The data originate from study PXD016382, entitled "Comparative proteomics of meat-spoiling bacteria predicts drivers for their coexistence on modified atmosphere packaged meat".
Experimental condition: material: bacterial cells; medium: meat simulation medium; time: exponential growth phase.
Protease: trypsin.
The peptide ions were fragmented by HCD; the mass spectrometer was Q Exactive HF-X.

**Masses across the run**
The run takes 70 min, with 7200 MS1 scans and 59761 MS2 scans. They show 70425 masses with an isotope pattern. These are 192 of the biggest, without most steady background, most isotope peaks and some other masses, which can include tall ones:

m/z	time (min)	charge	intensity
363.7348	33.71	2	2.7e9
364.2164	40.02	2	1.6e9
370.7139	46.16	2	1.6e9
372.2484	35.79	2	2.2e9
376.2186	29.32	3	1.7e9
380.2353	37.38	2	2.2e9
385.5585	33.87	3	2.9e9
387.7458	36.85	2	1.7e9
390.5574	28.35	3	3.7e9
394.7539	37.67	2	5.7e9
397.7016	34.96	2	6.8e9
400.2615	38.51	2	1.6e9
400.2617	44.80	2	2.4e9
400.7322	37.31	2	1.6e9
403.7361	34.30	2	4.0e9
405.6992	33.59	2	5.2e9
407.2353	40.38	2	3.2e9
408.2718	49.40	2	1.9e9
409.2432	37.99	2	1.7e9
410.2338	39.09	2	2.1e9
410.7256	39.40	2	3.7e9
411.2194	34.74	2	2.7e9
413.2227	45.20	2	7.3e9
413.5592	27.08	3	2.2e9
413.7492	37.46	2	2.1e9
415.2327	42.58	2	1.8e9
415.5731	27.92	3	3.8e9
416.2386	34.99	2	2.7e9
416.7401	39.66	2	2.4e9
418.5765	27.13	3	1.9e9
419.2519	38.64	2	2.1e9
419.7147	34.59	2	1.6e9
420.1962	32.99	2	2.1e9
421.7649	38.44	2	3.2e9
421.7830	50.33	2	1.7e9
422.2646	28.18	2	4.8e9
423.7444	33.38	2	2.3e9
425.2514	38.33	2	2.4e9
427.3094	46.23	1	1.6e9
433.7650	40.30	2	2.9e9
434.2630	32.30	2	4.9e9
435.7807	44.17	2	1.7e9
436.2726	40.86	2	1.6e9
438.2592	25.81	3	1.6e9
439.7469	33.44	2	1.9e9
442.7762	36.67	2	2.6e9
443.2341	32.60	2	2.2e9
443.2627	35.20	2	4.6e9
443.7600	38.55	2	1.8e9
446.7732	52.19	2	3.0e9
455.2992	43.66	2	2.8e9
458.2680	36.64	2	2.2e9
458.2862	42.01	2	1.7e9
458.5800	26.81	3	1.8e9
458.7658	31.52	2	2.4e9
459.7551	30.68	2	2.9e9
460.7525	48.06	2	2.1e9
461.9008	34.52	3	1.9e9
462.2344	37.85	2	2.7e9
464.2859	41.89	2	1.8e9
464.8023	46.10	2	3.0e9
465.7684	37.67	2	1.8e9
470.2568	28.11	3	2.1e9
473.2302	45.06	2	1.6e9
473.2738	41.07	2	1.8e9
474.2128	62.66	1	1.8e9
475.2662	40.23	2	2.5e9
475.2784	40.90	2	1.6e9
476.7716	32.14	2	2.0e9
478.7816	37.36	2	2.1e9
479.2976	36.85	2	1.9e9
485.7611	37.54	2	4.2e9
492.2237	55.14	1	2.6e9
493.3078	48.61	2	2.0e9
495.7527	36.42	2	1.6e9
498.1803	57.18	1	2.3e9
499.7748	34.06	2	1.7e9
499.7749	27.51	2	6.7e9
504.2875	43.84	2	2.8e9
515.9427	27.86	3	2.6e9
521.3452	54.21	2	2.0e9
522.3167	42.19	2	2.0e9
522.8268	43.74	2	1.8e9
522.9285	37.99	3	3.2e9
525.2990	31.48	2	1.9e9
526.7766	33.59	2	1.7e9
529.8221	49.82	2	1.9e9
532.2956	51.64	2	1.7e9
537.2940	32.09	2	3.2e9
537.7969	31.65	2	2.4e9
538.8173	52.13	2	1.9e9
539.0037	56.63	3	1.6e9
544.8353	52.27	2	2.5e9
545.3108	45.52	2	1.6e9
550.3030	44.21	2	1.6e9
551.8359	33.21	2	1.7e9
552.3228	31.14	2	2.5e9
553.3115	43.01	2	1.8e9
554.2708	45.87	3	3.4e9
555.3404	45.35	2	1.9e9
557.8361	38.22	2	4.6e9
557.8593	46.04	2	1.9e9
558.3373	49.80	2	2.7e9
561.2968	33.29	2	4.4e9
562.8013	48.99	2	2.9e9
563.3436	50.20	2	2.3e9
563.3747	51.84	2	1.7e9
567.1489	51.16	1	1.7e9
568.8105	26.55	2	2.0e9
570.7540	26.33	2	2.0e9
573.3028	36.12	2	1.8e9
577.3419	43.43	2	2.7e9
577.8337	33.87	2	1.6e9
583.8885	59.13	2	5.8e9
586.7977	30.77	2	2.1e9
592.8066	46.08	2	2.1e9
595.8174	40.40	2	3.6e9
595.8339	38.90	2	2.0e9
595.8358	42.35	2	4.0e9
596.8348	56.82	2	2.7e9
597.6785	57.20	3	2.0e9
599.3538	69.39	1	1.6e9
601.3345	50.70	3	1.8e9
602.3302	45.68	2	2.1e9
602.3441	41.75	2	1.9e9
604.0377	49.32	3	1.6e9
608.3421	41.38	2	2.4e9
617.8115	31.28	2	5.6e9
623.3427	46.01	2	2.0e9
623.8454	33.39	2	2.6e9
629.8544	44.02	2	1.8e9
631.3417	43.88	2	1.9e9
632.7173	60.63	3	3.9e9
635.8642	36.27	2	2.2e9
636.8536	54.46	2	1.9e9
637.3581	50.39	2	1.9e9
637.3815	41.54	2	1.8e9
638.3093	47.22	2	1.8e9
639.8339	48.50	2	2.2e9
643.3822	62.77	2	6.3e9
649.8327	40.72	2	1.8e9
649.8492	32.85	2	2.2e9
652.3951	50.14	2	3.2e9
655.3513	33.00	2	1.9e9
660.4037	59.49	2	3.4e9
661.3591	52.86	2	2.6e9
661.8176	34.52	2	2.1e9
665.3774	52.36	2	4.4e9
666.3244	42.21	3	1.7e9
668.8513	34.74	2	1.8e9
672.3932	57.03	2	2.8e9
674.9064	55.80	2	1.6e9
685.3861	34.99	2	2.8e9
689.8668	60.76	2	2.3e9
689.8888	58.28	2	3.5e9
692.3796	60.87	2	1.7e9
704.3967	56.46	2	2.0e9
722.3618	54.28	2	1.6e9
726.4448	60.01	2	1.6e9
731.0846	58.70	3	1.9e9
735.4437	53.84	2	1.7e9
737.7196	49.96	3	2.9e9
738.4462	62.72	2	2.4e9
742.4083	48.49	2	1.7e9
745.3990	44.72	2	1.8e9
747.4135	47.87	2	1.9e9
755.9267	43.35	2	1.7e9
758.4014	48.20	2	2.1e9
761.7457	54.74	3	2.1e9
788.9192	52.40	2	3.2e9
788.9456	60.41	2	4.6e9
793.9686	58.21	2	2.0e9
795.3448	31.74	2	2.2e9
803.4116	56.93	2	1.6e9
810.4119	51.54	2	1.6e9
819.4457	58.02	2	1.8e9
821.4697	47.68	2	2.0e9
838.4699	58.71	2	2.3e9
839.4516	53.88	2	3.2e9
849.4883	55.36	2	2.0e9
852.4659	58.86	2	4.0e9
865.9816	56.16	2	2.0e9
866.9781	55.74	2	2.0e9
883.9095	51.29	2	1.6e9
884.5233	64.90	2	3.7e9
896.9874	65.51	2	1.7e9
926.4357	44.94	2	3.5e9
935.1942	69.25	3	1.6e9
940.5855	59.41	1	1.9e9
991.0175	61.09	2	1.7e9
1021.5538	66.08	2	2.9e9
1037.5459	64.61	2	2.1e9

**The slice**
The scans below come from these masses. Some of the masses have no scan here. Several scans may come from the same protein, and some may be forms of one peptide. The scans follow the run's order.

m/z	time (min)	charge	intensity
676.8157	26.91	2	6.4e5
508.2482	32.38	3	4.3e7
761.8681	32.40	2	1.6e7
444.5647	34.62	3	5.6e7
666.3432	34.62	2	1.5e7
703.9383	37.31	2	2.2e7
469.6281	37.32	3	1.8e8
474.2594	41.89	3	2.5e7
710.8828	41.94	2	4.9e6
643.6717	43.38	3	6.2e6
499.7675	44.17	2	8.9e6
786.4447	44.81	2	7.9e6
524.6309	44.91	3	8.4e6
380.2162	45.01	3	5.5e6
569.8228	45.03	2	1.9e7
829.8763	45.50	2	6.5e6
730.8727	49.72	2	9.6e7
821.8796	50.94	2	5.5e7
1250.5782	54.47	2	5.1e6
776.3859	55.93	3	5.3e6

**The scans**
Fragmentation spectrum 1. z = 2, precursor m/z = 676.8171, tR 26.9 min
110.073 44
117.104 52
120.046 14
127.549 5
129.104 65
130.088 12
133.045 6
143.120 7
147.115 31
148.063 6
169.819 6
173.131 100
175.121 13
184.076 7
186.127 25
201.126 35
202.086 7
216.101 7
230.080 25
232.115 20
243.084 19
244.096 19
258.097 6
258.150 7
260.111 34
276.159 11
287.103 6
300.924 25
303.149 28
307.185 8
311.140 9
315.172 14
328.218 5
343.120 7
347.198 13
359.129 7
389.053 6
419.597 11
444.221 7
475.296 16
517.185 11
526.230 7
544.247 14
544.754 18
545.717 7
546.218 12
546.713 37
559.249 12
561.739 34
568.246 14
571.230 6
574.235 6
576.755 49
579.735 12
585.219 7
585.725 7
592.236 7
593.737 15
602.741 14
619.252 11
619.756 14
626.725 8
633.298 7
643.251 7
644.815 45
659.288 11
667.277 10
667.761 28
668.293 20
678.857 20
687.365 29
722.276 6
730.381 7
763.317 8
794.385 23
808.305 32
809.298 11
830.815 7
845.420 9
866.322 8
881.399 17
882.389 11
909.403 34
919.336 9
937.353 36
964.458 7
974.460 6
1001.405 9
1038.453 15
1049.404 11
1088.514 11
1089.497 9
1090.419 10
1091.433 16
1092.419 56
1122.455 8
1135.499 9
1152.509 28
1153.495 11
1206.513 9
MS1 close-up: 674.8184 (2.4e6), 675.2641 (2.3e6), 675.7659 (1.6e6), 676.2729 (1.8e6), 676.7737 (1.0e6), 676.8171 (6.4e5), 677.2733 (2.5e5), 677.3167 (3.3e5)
Fragment annotation:
ion	m/z
y1	147.115
y2	276.159
y3	347.198
y4	475.296
y7	794.385
y8	909.403
y9	1038.453
y10	1152.509
y10^2	576.755
y11^2	633.298
b2	201.126
b3	315.172
b4	444.221
b5	559.249
b11	1206.513
y1-18	129.104
y1-17	130.088
y2-18	258.150
y7-64	730.381
y9-64	974.460
y10-64^2	544.754
y10-17^2	568.246
a2	173.131
p-64^2	644.815
p-17^2	668.293
Ranking:
- SLNEDGM[Oxidation]DKAEK (firm, 99%)
Protein: Protein translocase subunit SecA (secA, A0A1D2LTI2)

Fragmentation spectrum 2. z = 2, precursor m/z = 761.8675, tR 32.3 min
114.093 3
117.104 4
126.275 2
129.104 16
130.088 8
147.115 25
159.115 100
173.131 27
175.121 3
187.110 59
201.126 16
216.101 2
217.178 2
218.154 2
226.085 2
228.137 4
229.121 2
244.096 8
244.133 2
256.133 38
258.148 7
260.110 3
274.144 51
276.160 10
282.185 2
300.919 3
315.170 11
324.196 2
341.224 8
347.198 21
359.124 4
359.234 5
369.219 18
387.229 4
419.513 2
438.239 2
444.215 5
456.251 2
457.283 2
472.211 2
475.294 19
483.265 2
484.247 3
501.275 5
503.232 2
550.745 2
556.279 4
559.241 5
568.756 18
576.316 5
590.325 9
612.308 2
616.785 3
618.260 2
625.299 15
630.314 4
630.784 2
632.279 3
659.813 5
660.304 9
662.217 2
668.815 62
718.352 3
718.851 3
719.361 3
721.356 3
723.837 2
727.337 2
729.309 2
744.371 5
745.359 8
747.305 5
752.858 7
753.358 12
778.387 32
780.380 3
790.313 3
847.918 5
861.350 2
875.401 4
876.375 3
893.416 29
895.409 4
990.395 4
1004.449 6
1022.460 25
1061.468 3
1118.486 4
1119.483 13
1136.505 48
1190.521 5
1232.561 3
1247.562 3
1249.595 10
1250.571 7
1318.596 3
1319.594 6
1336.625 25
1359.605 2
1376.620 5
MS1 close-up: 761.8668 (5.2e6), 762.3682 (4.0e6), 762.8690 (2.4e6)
Against scan 1, the neutral mass is about 170.10 Da heavier. Shared peaks include that scan's y1, y2, y3 and y4. Shifted by that mass, divided by the ion's charge: that scan's b11 to 1376.620 (b13 here), y11^2 to 718.352 (y13^2 here).
Fragment annotation:
ion	m/z
y1	147.115
y2	276.160
y3	347.198
y4	475.294
y5	590.325
y7	778.387
y8	893.416
y9	1022.460
y10	1136.505
y10^2	568.756
y11	1249.595
y11^2	625.299
y12	1336.625
y12^2	668.815
y13^2	718.352
b2	187.110
b3	274.144
b4	387.229
b5	501.275
b6	630.314
b13	1376.620
y1-18	129.104
y1-17	130.088
y2-18	258.148
y4-18	457.283
y8-18	875.401
y9-18	1004.449
y10-18	1118.486
y10-17	1119.483
y11-17	1232.561
y11-17^2	616.785
y12-17	1319.594
y12-18^2	659.813
y12-17^2	660.304
b3-18	256.133
b4-18	369.219
b5-18	483.265
b5-17	484.247
b6-18	612.308
b7-18	727.337
a2	159.115
a4	359.234
p-18^2	752.858
p-17^2	753.358
SL-28 internal	173.131
SL internal	201.126
NE-28 internal	216.101
NE-18 internal	226.085
LN internal	228.137
NE internal	244.096
DK internal	244.133
SLN internal	315.170
NED internal	359.124
SLNE internal	444.215
LNED internal	472.211
y13^2+i	718.851
Ranking:
- SVSLNEDGMDKAEK (firm, 99%)
Protein: Protein translocase subunit SecA (secA, A0A1D2LTI2)

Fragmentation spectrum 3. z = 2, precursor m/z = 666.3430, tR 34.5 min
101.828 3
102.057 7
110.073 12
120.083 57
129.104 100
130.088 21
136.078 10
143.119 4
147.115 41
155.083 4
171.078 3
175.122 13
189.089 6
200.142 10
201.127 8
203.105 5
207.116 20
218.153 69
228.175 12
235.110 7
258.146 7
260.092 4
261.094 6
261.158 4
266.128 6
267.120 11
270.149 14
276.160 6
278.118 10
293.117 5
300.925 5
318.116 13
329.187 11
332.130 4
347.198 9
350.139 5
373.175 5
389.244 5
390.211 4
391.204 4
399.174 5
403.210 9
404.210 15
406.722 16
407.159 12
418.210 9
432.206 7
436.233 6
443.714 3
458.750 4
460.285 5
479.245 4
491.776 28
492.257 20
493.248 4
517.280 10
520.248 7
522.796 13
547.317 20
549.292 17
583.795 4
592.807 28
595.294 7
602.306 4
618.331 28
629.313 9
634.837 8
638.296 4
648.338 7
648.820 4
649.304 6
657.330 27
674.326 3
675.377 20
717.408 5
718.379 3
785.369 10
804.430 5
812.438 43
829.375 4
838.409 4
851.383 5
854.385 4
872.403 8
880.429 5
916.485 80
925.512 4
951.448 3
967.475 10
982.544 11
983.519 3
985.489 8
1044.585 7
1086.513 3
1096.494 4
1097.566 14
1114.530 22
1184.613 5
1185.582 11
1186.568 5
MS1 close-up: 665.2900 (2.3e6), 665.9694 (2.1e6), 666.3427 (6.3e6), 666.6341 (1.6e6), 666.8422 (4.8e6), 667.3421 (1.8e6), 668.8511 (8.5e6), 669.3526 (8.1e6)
Fragment annotation:
ion	m/z
y1	147.115
y2	218.153
y3	347.198
y4	460.285
y5	547.317
y6	675.377
y7	812.438
y7^2	406.722
y9	982.544
y9^2	491.776
y10	1097.566
y10^2	549.292
y11	1184.613
y11^2	592.807
b2	235.110
b3	350.139
b4	407.159
b5	520.248
b7	785.369
b8	872.403
b9	985.489
b9^2	493.248
b10	1114.530
b11	1185.582
y1-18	129.104
y1-17	130.088
y2-18	200.142
y2-17	201.127
y3-18	329.187
b3-18	332.130
b8-18	854.385
b9-18	967.475
a2	207.116
SDG internal	260.092
HQ internal	266.128
SDGL internal	373.175
imm E	102.057
imm H	110.073
imm F	120.083
Ranking:
- FSDGLHQSLEAK (firm, 99%)
Protein: Protein translocase subunit SecA (secA, A0A1D2LTI2)

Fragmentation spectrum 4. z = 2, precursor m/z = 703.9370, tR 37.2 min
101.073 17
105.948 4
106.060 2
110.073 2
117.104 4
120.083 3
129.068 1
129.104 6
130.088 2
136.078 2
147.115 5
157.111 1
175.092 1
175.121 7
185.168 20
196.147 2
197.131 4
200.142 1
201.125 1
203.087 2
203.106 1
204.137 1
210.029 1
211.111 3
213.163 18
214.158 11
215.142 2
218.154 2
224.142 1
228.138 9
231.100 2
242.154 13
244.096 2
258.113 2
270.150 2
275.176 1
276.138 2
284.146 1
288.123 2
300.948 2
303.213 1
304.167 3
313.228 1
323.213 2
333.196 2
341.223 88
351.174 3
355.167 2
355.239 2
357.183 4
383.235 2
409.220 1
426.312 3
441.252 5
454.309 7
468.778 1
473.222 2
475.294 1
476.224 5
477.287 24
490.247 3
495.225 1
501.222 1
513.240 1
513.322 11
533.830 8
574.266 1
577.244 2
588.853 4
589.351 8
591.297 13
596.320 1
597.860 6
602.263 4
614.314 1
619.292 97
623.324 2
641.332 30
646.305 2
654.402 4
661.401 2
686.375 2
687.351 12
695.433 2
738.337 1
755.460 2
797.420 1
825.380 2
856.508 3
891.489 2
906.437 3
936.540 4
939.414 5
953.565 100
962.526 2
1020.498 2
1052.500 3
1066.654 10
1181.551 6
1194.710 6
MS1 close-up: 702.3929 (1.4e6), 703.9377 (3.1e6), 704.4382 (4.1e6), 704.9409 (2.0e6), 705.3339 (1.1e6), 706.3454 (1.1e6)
Fragment annotation:
ion	m/z
y1	175.121
y4	513.322
y6	755.460
y7	856.508
y8	953.565
y8^2	477.287
y9	1066.654
y9^2	533.830
y10	1194.710
y10^2	597.860
y11^2	654.402
b2	213.163
b3	341.223
b4	454.309
y1-18	157.111
y8-17	936.540
y8-17^2	468.778
y10-18^2	588.853
y10-17^2	589.351
b3-18	323.213
a2	185.168
a3	313.228
a4	426.312
IQ-28 internal	214.158
IQ internal	242.154
IQI internal	355.239
PTNK internal	441.252
imm Q	101.073
Ranking:
- VIQIPTNKPIQR (firm, 99%)
Protein: Protein translocase subunit SecA (secA, A0A1D2LTI2)

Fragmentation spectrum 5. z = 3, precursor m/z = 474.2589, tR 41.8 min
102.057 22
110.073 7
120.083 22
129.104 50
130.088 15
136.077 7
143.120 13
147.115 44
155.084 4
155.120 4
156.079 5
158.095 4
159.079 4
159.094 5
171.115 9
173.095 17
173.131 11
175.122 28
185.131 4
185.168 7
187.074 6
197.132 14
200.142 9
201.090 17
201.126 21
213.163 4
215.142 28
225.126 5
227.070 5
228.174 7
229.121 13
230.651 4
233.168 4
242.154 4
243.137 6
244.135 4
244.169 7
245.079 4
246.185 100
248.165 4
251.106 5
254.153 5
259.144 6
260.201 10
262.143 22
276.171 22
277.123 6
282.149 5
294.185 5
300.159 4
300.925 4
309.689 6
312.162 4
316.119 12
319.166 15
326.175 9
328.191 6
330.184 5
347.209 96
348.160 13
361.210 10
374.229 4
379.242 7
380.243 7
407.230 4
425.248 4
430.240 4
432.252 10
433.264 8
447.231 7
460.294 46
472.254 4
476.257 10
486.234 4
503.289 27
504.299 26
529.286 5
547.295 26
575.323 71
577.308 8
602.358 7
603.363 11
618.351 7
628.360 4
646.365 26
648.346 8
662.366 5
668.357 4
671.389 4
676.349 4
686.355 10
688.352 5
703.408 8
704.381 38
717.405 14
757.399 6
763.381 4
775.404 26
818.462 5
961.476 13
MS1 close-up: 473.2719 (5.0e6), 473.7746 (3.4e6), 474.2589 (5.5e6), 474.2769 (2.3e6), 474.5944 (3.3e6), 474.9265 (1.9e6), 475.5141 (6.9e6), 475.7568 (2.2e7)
Fragment annotation:
ion	m/z
y1	175.122
y2	276.171
y4	460.294
y4^2	230.651
y5	575.323
y7	775.404
b2	200.142
b3	347.209
b4	476.257
b5	547.295
b6	646.365
b7	717.405
b9	961.476
y1-17	158.095
y2-17	259.144
y6-18	686.355
y7-18	757.399
b3-17	330.184
b5-18	529.286
b6-18	628.360
AVA internal	242.154
EAV-18 internal	282.149
EAV internal	300.159
AED internal	316.119
FEA internal	348.160
FEAV internal	447.231
imm E	102.057
imm F	120.083
Ranking:
- AKFEAVAEDIATR (firm, 98%)
Protein: Protein translocase subunit SecA (secA, A0A1D2LTI2)
Looks chimeric with: ELTVALGDK, charge 2, m/z 473.27; its peaks: y1 147.115, b2 243.137, y2 262.143, y3 319.166, y4 432.252, y5 503.289, y6 602.358, y7 703.408

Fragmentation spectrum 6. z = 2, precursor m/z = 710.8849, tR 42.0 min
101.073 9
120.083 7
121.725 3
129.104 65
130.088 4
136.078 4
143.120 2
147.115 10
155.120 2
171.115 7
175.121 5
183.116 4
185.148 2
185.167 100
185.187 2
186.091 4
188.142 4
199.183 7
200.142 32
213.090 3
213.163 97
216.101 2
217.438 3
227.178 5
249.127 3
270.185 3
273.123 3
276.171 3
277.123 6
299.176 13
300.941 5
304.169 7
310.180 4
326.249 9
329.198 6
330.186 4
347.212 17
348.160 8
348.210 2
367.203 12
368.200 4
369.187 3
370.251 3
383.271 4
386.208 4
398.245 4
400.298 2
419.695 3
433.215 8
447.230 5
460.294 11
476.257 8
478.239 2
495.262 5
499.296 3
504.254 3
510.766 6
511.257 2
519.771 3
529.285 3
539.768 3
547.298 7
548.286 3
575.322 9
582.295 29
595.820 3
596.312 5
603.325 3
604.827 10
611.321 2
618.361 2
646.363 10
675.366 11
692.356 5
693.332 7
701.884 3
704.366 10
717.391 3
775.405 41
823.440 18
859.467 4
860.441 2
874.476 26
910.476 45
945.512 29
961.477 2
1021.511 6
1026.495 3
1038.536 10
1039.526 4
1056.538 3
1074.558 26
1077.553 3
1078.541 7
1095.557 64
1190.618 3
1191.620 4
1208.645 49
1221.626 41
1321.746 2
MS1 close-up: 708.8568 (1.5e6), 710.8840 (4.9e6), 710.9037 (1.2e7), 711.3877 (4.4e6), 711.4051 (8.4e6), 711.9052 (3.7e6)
The same neutral mass as scan 5, at another charge and at about the same time. Recurring here: scan 5's b5, b6, b9, y1, y2, y4, y5 and y7.
Fragment annotation:
ion	m/z
y1	175.121
y2	276.171
y4	460.294
y5	575.322
y6	704.366
y7	775.405
y8	874.476
y9	945.512
y11	1221.626
y11^2	611.321
y12^2	675.366
b2	200.142
b3	347.212
b4	476.257
b5	547.298
b6	646.363
b9	961.477
b10	1074.558
b2-17	183.116
b3-18	329.198
b3-17	330.186
b5-18	529.285
p-18^2	701.884
FEA internal	348.160
FEAV internal	447.230
imm F	120.083
Ranking:
- AKFEAVAEDIATR (firm, 99%)
Protein: Protein translocase subunit SecA (secA, A0A1D2LTI2)
Looks chimeric with: VILGQSLQSQGYK, charge 2, m/z 710.90; its peaks: y1 147.115, b2 213.163, y2 310.180, b3 326.249, y3 367.203, b4 383.271, y4 495.262, y5 582.295, y7 823.440, y8 910.476, y9 1038.536, y10 1095.557, y11 1208.645

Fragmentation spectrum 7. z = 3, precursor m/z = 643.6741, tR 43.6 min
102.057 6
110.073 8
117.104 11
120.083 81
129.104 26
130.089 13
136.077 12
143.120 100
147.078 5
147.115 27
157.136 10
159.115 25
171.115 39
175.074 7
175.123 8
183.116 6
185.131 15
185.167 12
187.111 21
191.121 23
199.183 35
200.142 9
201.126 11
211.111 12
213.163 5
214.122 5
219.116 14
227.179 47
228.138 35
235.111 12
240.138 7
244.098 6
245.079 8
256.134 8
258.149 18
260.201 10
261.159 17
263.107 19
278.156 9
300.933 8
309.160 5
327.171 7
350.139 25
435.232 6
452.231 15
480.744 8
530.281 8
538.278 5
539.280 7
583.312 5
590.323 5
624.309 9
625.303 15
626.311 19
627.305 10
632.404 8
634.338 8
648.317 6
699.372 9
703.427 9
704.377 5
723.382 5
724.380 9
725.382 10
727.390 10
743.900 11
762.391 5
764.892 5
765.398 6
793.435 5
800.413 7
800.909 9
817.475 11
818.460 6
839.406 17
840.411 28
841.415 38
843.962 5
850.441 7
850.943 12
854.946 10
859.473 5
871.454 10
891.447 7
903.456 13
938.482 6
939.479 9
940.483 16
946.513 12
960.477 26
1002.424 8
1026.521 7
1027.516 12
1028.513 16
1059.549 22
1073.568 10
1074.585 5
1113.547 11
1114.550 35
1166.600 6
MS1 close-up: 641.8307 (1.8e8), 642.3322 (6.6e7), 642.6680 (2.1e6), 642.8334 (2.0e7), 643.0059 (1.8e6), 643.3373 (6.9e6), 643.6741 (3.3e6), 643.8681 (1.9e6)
Fragment annotation:
ion	m/z
y1	147.115
y2	278.156
y7	762.391
y8	891.447
y9	1028.513
y14^2	727.390
y15^2	800.909
y16^2	850.441
b2	228.138
b11^2	583.312
b14^2	725.382
y1-18	129.104
y1-17	130.089
b2-17	211.111
a2	200.142
imm E	102.057
imm H	110.073
y16^2+i	850.943
Ranking:
- VQVM[Oxidation]GGVVLHEGNIAEMK isolated at M+2 (good, 90%)
Protein: Protein translocase subunit SecA (secA, A0A1D2LTI2)

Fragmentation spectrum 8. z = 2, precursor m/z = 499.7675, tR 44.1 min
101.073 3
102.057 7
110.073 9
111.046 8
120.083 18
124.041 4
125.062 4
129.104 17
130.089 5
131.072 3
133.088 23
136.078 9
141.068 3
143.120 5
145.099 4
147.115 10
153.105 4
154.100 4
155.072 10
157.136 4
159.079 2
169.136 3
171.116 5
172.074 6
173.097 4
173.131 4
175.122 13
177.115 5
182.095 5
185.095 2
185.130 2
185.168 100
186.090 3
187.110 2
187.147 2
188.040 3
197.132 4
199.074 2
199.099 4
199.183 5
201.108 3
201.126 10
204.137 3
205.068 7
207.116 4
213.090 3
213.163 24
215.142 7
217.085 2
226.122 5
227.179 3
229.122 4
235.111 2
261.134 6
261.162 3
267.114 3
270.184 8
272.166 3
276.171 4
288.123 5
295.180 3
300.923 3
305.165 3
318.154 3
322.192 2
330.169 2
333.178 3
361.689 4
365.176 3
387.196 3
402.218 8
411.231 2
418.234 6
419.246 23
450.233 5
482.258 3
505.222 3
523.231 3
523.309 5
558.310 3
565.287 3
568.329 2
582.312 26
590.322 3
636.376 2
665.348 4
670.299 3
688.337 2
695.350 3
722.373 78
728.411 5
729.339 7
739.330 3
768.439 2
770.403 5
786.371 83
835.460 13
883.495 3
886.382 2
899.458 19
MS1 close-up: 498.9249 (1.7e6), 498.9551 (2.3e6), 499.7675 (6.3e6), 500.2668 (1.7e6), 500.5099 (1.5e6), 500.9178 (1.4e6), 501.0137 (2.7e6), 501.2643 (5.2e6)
Fragment annotation:
ion	m/z
y1	175.122
y2	322.192
y3	419.246
y4	582.312
y5^2	365.176
y6	786.371
y7	899.458
y7^2	450.233
b2	213.163
b3	270.184
y2-17	305.165
y3-17	402.218
y4-17	565.287
y5-64	665.348
y5-64^2	333.178
y6-64	722.373
y7-64	835.460
y7-64^2	418.234
a2	185.168
LG-28 internal	143.120
LG internal	171.116
GM[Oxidation] internal	205.068
LGM[Oxidation] internal	318.154
imm F	120.083
imm Y	136.078
Ranking:
- VLGM[Oxidation]YPFR (firm, 99%)
Protein: Protein translocase subunit SecA (secA, A0A1D2LTI2)

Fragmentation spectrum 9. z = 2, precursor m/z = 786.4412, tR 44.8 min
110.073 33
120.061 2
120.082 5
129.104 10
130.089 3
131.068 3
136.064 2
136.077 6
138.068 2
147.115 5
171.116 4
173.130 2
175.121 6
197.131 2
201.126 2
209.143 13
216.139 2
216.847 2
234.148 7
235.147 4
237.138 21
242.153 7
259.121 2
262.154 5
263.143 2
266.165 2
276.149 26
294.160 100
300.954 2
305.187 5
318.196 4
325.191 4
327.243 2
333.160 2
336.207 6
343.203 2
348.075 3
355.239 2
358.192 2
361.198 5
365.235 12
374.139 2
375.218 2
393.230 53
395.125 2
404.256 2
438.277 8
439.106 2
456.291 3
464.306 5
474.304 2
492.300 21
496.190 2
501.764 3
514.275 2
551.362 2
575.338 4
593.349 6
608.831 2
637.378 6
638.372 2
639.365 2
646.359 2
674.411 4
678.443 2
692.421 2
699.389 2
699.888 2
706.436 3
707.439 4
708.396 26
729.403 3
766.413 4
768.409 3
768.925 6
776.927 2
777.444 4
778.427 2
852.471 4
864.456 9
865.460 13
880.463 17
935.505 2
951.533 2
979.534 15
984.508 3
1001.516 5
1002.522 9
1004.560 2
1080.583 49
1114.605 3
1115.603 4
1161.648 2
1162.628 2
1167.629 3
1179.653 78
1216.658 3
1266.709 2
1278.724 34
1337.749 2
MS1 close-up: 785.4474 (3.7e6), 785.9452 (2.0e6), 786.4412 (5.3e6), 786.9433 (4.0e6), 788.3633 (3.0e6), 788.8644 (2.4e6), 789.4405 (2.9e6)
Fragment annotation:
ion	m/z
y1	175.121
y2	262.154
y5	637.378
y6	766.413
y7	880.463
y8	979.534
y9	1080.583
y10	1179.653
y11	1278.724
y12^2	708.396
b3	294.160
b4	393.230
b5	492.300
b6	593.349
b7	692.421
b9	935.505
b13^2	699.389
y10-18	1161.648
y10-17	1162.628
y12-17^2	699.888
b3-18	276.149
b4-18	375.218
b6-18	575.338
b7-18	674.411
a2	129.104
a3	266.165
a4	365.235
a5	464.306
VT-28 internal	173.130
VT internal	201.126
VH-28 internal	209.143
VH internal	237.138
VHV internal	336.207
imm H	110.073
imm Y	136.077
Ranking:
- GVHVVTVNEYLVSR (firm, 99%)
Protein: Protein translocase subunit SecA (secA, A0A1D2LTI2)
Looks chimeric with: IGALTIHPEAYVASK, charge 2, m/z 785.45; its peaks: y1 147.115, b2 171.116, y2 234.148, b3 242.153, y3 305.187, b4 355.239, y4 404.256, b5 456.291, b7 706.436, y8 864.456, y9 1001.516, y10 1114.605

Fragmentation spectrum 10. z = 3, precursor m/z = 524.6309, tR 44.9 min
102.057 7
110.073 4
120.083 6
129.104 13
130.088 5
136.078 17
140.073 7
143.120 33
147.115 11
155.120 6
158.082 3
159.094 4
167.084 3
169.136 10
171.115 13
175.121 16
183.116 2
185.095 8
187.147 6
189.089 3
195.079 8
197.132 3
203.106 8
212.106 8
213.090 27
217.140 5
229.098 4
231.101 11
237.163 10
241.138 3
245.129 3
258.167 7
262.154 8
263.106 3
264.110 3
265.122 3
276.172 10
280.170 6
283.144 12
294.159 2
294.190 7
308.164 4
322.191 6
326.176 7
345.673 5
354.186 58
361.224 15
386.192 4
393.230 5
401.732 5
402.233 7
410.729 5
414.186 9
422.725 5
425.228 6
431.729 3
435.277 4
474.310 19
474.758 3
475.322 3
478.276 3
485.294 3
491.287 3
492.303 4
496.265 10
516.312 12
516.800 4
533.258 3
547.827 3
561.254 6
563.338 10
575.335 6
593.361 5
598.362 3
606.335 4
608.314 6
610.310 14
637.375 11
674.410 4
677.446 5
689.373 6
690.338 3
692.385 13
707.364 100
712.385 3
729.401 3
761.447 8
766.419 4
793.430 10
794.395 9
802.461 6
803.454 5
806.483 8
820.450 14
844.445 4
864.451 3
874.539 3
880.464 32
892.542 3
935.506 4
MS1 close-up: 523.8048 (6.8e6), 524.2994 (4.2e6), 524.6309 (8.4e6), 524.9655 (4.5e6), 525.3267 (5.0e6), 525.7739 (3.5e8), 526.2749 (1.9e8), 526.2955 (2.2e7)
The same neutral mass as scan 9, in a different charge state and at about the same time. Recurring here: that scan's b4, b5, b9, y1, y2, y5, y6 and y7.
Fragment annotation:
ion	m/z
y1	175.121
y2	262.154
y3	361.224
y4	474.310
y5	637.375
y6	766.419
y7	880.464
b3	294.159
b4	393.230
b5	492.303
b9	935.506
b11^2	606.335
y2-17	245.129
y7-18^2	431.729
b6-18	575.335
b7-18	674.410
a2	129.104
imm E	102.057
imm H	110.073
imm Y	136.078
Ranking:
- GVHVVTVNEYLVSR (firm, 99%)
Protein: Protein translocase subunit SecA (secA, A0A1D2LTI2)

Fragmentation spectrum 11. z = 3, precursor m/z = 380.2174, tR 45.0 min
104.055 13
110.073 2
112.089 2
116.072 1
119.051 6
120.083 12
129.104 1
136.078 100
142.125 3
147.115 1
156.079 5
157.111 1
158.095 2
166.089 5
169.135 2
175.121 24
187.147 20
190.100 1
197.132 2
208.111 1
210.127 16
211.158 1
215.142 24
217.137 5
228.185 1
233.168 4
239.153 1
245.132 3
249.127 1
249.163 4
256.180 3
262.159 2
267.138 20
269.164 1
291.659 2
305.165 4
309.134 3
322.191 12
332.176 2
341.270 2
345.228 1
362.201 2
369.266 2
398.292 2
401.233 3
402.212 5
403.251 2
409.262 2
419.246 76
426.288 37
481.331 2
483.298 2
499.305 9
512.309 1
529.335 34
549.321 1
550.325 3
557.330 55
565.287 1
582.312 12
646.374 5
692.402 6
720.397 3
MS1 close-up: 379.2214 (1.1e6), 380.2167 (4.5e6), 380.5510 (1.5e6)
Relative to scan 8, this peptide measures about 140.11 Da heavier. Shared peaks include that scan's y1, y2, y3 and y4.
Fragment annotation:
ion	m/z
y1	175.121
y2	322.191
y3	419.246
y3^2	210.127
y4	582.312
y4^2	291.659
b2	256.180
b3	369.266
b4	426.288
b5	557.330
b6	720.397
y1-18	157.111
y1-17	158.095
y2-17	305.165
y3-18	401.233
y4-17	565.287
b2-17	239.153
b4-17	409.262
a2	228.185
a3	341.270
a4	398.292
a5	529.335
a6	692.402
PF-28 internal	217.137
PF internal	245.132
imm M	104.055
imm R-17	112.089
imm F	120.083
imm Y	136.078
Ranking:
- RVLGMYPFR (firm, 99%)
Protein: Protein translocase subunit SecA (secA, A0A1D2LTI2)

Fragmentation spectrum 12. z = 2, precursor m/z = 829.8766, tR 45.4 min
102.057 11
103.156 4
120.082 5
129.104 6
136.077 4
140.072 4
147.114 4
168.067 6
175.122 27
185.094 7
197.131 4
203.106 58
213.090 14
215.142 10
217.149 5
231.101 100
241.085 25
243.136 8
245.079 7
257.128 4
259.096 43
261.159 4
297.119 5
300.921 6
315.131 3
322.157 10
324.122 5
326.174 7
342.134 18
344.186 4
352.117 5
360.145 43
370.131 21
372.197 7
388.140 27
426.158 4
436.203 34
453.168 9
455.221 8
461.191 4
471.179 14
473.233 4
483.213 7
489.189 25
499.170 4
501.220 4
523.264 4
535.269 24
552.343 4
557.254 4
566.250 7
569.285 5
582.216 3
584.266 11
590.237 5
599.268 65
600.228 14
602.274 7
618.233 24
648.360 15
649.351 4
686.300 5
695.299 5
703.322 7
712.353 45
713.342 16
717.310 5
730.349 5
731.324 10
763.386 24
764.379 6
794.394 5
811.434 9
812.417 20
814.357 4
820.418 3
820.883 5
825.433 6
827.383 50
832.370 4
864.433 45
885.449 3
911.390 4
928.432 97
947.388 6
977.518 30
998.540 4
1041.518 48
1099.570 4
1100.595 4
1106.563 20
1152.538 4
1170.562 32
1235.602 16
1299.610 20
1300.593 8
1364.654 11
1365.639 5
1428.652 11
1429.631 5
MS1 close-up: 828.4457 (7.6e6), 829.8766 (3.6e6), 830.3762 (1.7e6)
Fragment annotation:
ion	m/z
y1	175.122
y2	322.157
y3	436.203
y4	599.268
y5	712.353
y6	827.383
y7	928.432
y8	1041.518
y9	1170.562
y10	1299.610
y11	1428.652
b2	231.101
b3	360.145
b4	489.189
b5	618.233
b6	731.324
b7	832.370
y4-64	535.269
y5-64	648.360
y6-64	763.386
y7-64	864.433
y8-64	977.518
y9-64	1106.563
y10-64	1235.602
y11-64	1364.654
b2-18	213.090
b3-18	342.134
b4-18	471.179
b5-18	600.228
b7-18	814.357
a2	203.106
a4	461.191
a5	590.237
a6	703.322
LT-18 internal	197.131
LT internal	215.142
EE-18 internal	241.085
EL internal	243.136
EE internal	259.096
ELT-18 internal	326.174
ELT internal	344.186
EEE-18 internal	370.131
EEE internal	388.140
EELT internal	473.233
imm E	102.057
imm Y	136.077
Ranking:
- TEEEELTDIYNM[Oxidation]R (firm, 99%)
Protein: Protein translocase subunit SecA (secA, A0A1D2LTI2)

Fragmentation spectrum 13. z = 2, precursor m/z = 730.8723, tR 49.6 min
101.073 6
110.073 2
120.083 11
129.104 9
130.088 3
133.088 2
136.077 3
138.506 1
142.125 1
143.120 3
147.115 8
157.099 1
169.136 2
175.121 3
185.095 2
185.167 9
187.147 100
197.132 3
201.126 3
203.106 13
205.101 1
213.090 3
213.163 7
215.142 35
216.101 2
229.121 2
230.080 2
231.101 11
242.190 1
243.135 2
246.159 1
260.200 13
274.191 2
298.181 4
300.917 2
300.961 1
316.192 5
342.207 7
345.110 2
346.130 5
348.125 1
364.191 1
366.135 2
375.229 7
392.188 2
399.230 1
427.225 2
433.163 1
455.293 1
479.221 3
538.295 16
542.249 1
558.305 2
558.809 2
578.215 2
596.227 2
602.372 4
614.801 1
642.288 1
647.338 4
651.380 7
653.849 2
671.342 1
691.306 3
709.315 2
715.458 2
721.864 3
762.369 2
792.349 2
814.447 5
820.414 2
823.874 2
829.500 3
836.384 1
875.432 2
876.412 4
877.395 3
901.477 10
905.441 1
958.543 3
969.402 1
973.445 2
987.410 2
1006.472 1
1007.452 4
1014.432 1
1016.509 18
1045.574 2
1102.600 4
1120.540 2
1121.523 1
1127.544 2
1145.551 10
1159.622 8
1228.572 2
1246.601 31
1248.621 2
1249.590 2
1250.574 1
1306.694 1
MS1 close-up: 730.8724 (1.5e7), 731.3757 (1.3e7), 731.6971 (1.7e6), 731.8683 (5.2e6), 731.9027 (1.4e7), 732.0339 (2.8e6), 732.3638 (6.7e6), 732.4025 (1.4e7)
Fragment annotation:
ion	m/z
y1	147.115
y2	260.200
y3	375.229
y4	538.295
y5	651.380
y6	814.447
y7	901.477
y8	1016.509
y9	1145.551
y10	1246.601
b2	215.142
b3	316.192
y1-18	129.104
y1-17	130.088
y2-18	242.190
y9-18	1127.544
y10-18^2	614.801
y11-18^2	671.342
b2-18	197.132
b3-18	298.181
b4-18	427.225
b5-18	542.249
b7-18	792.349
b8-18	905.441
a2	187.147
p-18^2	721.864
DL-28 internal	201.126
TE-28 internal	203.106
TE-18 internal	213.090
DL internal	229.121
TE internal	231.101
TED internal	346.130
DSY-18 internal	348.125
SYI internal	364.191
DSY internal	366.135
IYD internal	392.188
TEDS internal	433.163
DSYI internal	479.221
imm Y	136.077
Ranking:
- TLTEDSYIYDLK (firm, 99%)
Protein: Protein translocase subunit SecA (secA, A0A1D2LTI2)

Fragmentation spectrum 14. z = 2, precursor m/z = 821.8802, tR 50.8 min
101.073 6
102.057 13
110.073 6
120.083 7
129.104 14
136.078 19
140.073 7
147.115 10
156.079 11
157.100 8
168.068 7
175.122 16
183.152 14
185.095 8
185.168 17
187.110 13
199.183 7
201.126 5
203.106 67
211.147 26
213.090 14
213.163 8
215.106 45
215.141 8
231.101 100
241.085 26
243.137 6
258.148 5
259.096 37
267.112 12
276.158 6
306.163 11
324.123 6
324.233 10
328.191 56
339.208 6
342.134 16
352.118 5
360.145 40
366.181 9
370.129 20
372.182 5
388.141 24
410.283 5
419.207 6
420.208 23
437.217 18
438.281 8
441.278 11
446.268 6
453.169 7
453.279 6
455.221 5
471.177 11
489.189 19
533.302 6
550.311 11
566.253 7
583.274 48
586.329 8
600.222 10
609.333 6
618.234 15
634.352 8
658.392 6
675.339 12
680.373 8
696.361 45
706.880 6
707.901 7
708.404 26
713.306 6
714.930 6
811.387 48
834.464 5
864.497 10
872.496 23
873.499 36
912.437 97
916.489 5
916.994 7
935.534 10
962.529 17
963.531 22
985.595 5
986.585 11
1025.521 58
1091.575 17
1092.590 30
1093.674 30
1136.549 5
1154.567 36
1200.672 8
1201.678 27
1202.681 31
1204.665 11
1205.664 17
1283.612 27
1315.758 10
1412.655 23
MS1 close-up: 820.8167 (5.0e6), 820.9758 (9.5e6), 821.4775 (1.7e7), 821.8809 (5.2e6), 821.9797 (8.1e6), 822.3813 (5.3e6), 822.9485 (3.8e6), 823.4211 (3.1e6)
Relative to scan 12, the neutral mass is about 15.99 Da lighter. Recurring here: that scan's b2, b3, b4, b5 and y1. Moved by the same mass: that scan's y2 to 306.163, y3 to 420.208, y4 to 583.274, y5 to 696.361, y6 to 811.387.
Fragment annotation:
ion	m/z
y1	175.122
y2	306.163
y3	420.208
y4	583.274
y5	696.361
y6	811.387
y7	912.437
y8	1025.521
y9	1154.567
y10	1283.612
y11	1412.655
b2	231.101
b3	360.145
b4	489.189
b5	618.234
y4-17	566.253
y9-18	1136.549
b2-18	213.090
b3-18	342.134
b4-18	471.177
b5-18	600.222
b6-18	713.306
a2	203.106
LT internal	215.141
EE-18 internal	241.085
EL internal	243.137
EE internal	259.096
EEE-18 internal	370.129
EEL internal	372.182
EEE internal	388.141
imm E	102.057
imm Y	136.078
Ranking:
- TEEEELTDIYNMR (firm, 99%)
Protein: Protein translocase subunit SecA (secA, A0A1D2LTI2)
Looks chimeric with: VGAPLIEGATVTGTVEK, charge 2, m/z 821.47; its peaks: y1 147.115, b2 157.100, y2 276.158, b5 438.281, y5 533.302, y6 634.352, y8 834.464, y10 962.529, y11 1091.575, y12 1204.665

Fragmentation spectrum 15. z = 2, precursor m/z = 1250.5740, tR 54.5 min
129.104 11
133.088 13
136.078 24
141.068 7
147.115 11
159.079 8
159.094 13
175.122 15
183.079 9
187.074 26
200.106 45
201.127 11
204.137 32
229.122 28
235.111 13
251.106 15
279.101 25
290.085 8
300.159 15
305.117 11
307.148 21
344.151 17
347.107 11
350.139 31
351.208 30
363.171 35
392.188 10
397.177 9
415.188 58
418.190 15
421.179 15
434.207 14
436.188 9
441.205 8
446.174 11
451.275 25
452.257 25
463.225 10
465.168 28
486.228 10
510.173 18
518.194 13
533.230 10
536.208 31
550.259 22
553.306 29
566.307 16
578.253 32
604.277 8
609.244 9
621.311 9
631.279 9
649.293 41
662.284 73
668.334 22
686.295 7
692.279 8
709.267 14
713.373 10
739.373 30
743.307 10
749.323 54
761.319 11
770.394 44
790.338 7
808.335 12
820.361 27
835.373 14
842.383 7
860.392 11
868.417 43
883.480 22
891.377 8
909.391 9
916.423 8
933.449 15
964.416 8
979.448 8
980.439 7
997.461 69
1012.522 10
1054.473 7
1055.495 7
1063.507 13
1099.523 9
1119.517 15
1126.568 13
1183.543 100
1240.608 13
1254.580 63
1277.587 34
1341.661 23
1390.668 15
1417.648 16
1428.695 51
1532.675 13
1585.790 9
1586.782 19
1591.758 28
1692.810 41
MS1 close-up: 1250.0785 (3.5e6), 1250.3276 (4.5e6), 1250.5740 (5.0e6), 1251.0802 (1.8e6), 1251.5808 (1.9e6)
Fragment annotation:
ion	m/z
y1	175.122
y3	451.275
y5	713.373
y6	770.394
y7	883.480
y8	1012.522
y9	1126.568
y10	1240.608
y11	1341.661
y12	1428.695
y13	1591.758
y14	1692.810
b2	200.106
b3	363.171
b4	434.207
b6	709.267
b7	808.335
b8	909.391
b2-17	183.079
b8-18	891.377
ELG internal	300.159
AC[Carbamidomethyl]D internal	347.107
DYL internal	392.188
AC[Carbamidomethyl]DV internal	446.174
YAC[Carbamidomethyl]D internal	510.173
imm Y	136.078
Ranking:
- AQYAC[Carbamidomethyl]DVTYSTNNELGFDYLR (firm, 99%)
Protein: Protein translocase subunit SecA (secA, A0A1D2LTI2)

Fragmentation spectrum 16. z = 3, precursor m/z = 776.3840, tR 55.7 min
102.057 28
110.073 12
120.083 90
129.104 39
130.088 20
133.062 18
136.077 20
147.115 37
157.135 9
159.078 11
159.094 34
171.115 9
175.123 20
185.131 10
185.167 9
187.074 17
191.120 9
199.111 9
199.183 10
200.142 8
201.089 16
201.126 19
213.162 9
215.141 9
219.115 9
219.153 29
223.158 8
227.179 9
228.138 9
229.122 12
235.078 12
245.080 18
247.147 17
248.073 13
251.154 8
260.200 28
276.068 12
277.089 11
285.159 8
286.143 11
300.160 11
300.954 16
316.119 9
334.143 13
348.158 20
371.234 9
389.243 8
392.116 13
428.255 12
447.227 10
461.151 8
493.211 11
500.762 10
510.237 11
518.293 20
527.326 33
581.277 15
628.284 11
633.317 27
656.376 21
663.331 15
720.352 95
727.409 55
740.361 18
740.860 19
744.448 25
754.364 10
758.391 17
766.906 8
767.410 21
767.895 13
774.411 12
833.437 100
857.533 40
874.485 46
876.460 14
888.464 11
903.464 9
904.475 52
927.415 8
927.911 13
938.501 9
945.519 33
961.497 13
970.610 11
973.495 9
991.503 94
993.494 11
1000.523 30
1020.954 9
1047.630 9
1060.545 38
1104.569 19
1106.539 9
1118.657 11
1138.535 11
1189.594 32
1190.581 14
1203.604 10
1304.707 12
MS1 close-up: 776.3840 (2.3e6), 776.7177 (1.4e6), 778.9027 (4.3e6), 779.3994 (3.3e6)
Fragment annotation:
ion	m/z
y1	147.115
y2	260.200
y3	389.243
y4	518.293
y5	633.317
y6	720.352
y7	833.437
y8	904.475
y9	991.503
y10	1138.535
b2	200.142
b4	428.255
b5	527.326
b6	656.376
b7	727.409
b8	874.485
b9	945.519
b10	1060.545
b11	1189.594
y1-18	129.104
y1-17	130.088
y3-18	371.234
y9-18	973.495
AL-28 internal	157.135
SA internal	159.078
AL internal	185.131
LV-28 internal	185.167
AD internal	187.074
AF-28 internal	191.120
EA internal	201.089
LS internal	201.126
LV internal	213.162
AF internal	219.115
DL internal	229.122
M[Oxidation]S internal	235.078
DE internal	245.080
EM[Oxidation] internal	277.089
ADL internal	300.160
ADE internal	316.119
FAD internal	334.143
EAF internal	348.158
DEM[Oxidation] internal	392.116
VEAF internal	447.227
imm E	102.057
imm F	120.083
Ranking:
- KADLVEAFADEM[Oxidation]SALSDEELK (firm, 99%)
Protein: Protein translocase subunit SecA (secA, A0A1D2LTI2)

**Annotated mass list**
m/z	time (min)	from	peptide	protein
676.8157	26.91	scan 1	SLNEDGM[Oxidation]DKAEK	secA
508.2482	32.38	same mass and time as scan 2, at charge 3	SVSLNEDGMDKAEK	secA
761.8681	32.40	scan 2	SVSLNEDGMDKAEK	secA
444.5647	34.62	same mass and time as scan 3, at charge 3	FSDGLHQSLEAK	secA
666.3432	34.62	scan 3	FSDGLHQSLEAK	secA
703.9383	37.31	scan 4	VIQIPTNKPIQR	secA
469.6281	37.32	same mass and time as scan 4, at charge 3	VIQIPTNKPIQR	secA
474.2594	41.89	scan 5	AKFEAVAEDIATR	secA
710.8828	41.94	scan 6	AKFEAVAEDIATR	secA
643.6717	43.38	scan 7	VQVM[Oxidation]GGVVLHEGNIAEMK isolated at M+2	secA
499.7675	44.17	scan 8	VLGM[Oxidation]YPFR	secA
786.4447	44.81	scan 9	GVHVVTVNEYLVSR	secA
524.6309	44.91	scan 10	GVHVVTVNEYLVSR	secA
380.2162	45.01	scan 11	RVLGMYPFR	secA
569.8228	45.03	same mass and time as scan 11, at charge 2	RVLGMYPFR	secA
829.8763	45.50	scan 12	TEEEELTDIYNM[Oxidation]R	secA
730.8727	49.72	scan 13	TLTEDSYIYDLK	secA
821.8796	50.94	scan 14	TEEEELTDIYNMR	secA
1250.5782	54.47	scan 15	AQYAC[Carbamidomethyl]DVTYSTNNELGFDYLR	secA
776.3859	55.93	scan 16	KADLVEAFADEM[Oxidation]SALSDEELK	secA

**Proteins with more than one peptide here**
- Scans 1, 2, 3, 4, 5, 6, 7, 8, 9, 10, 11, 12, 13, 14, 15 and 16: 13 peptides of Protein translocase subunit SecA (secA, A0A1D2LTI2). These scans cover residues 22-42, 75-101, 123-136, 166-186, 243-254, 257-270, 328-339, 375-399 and 412-424 of its 836 residues.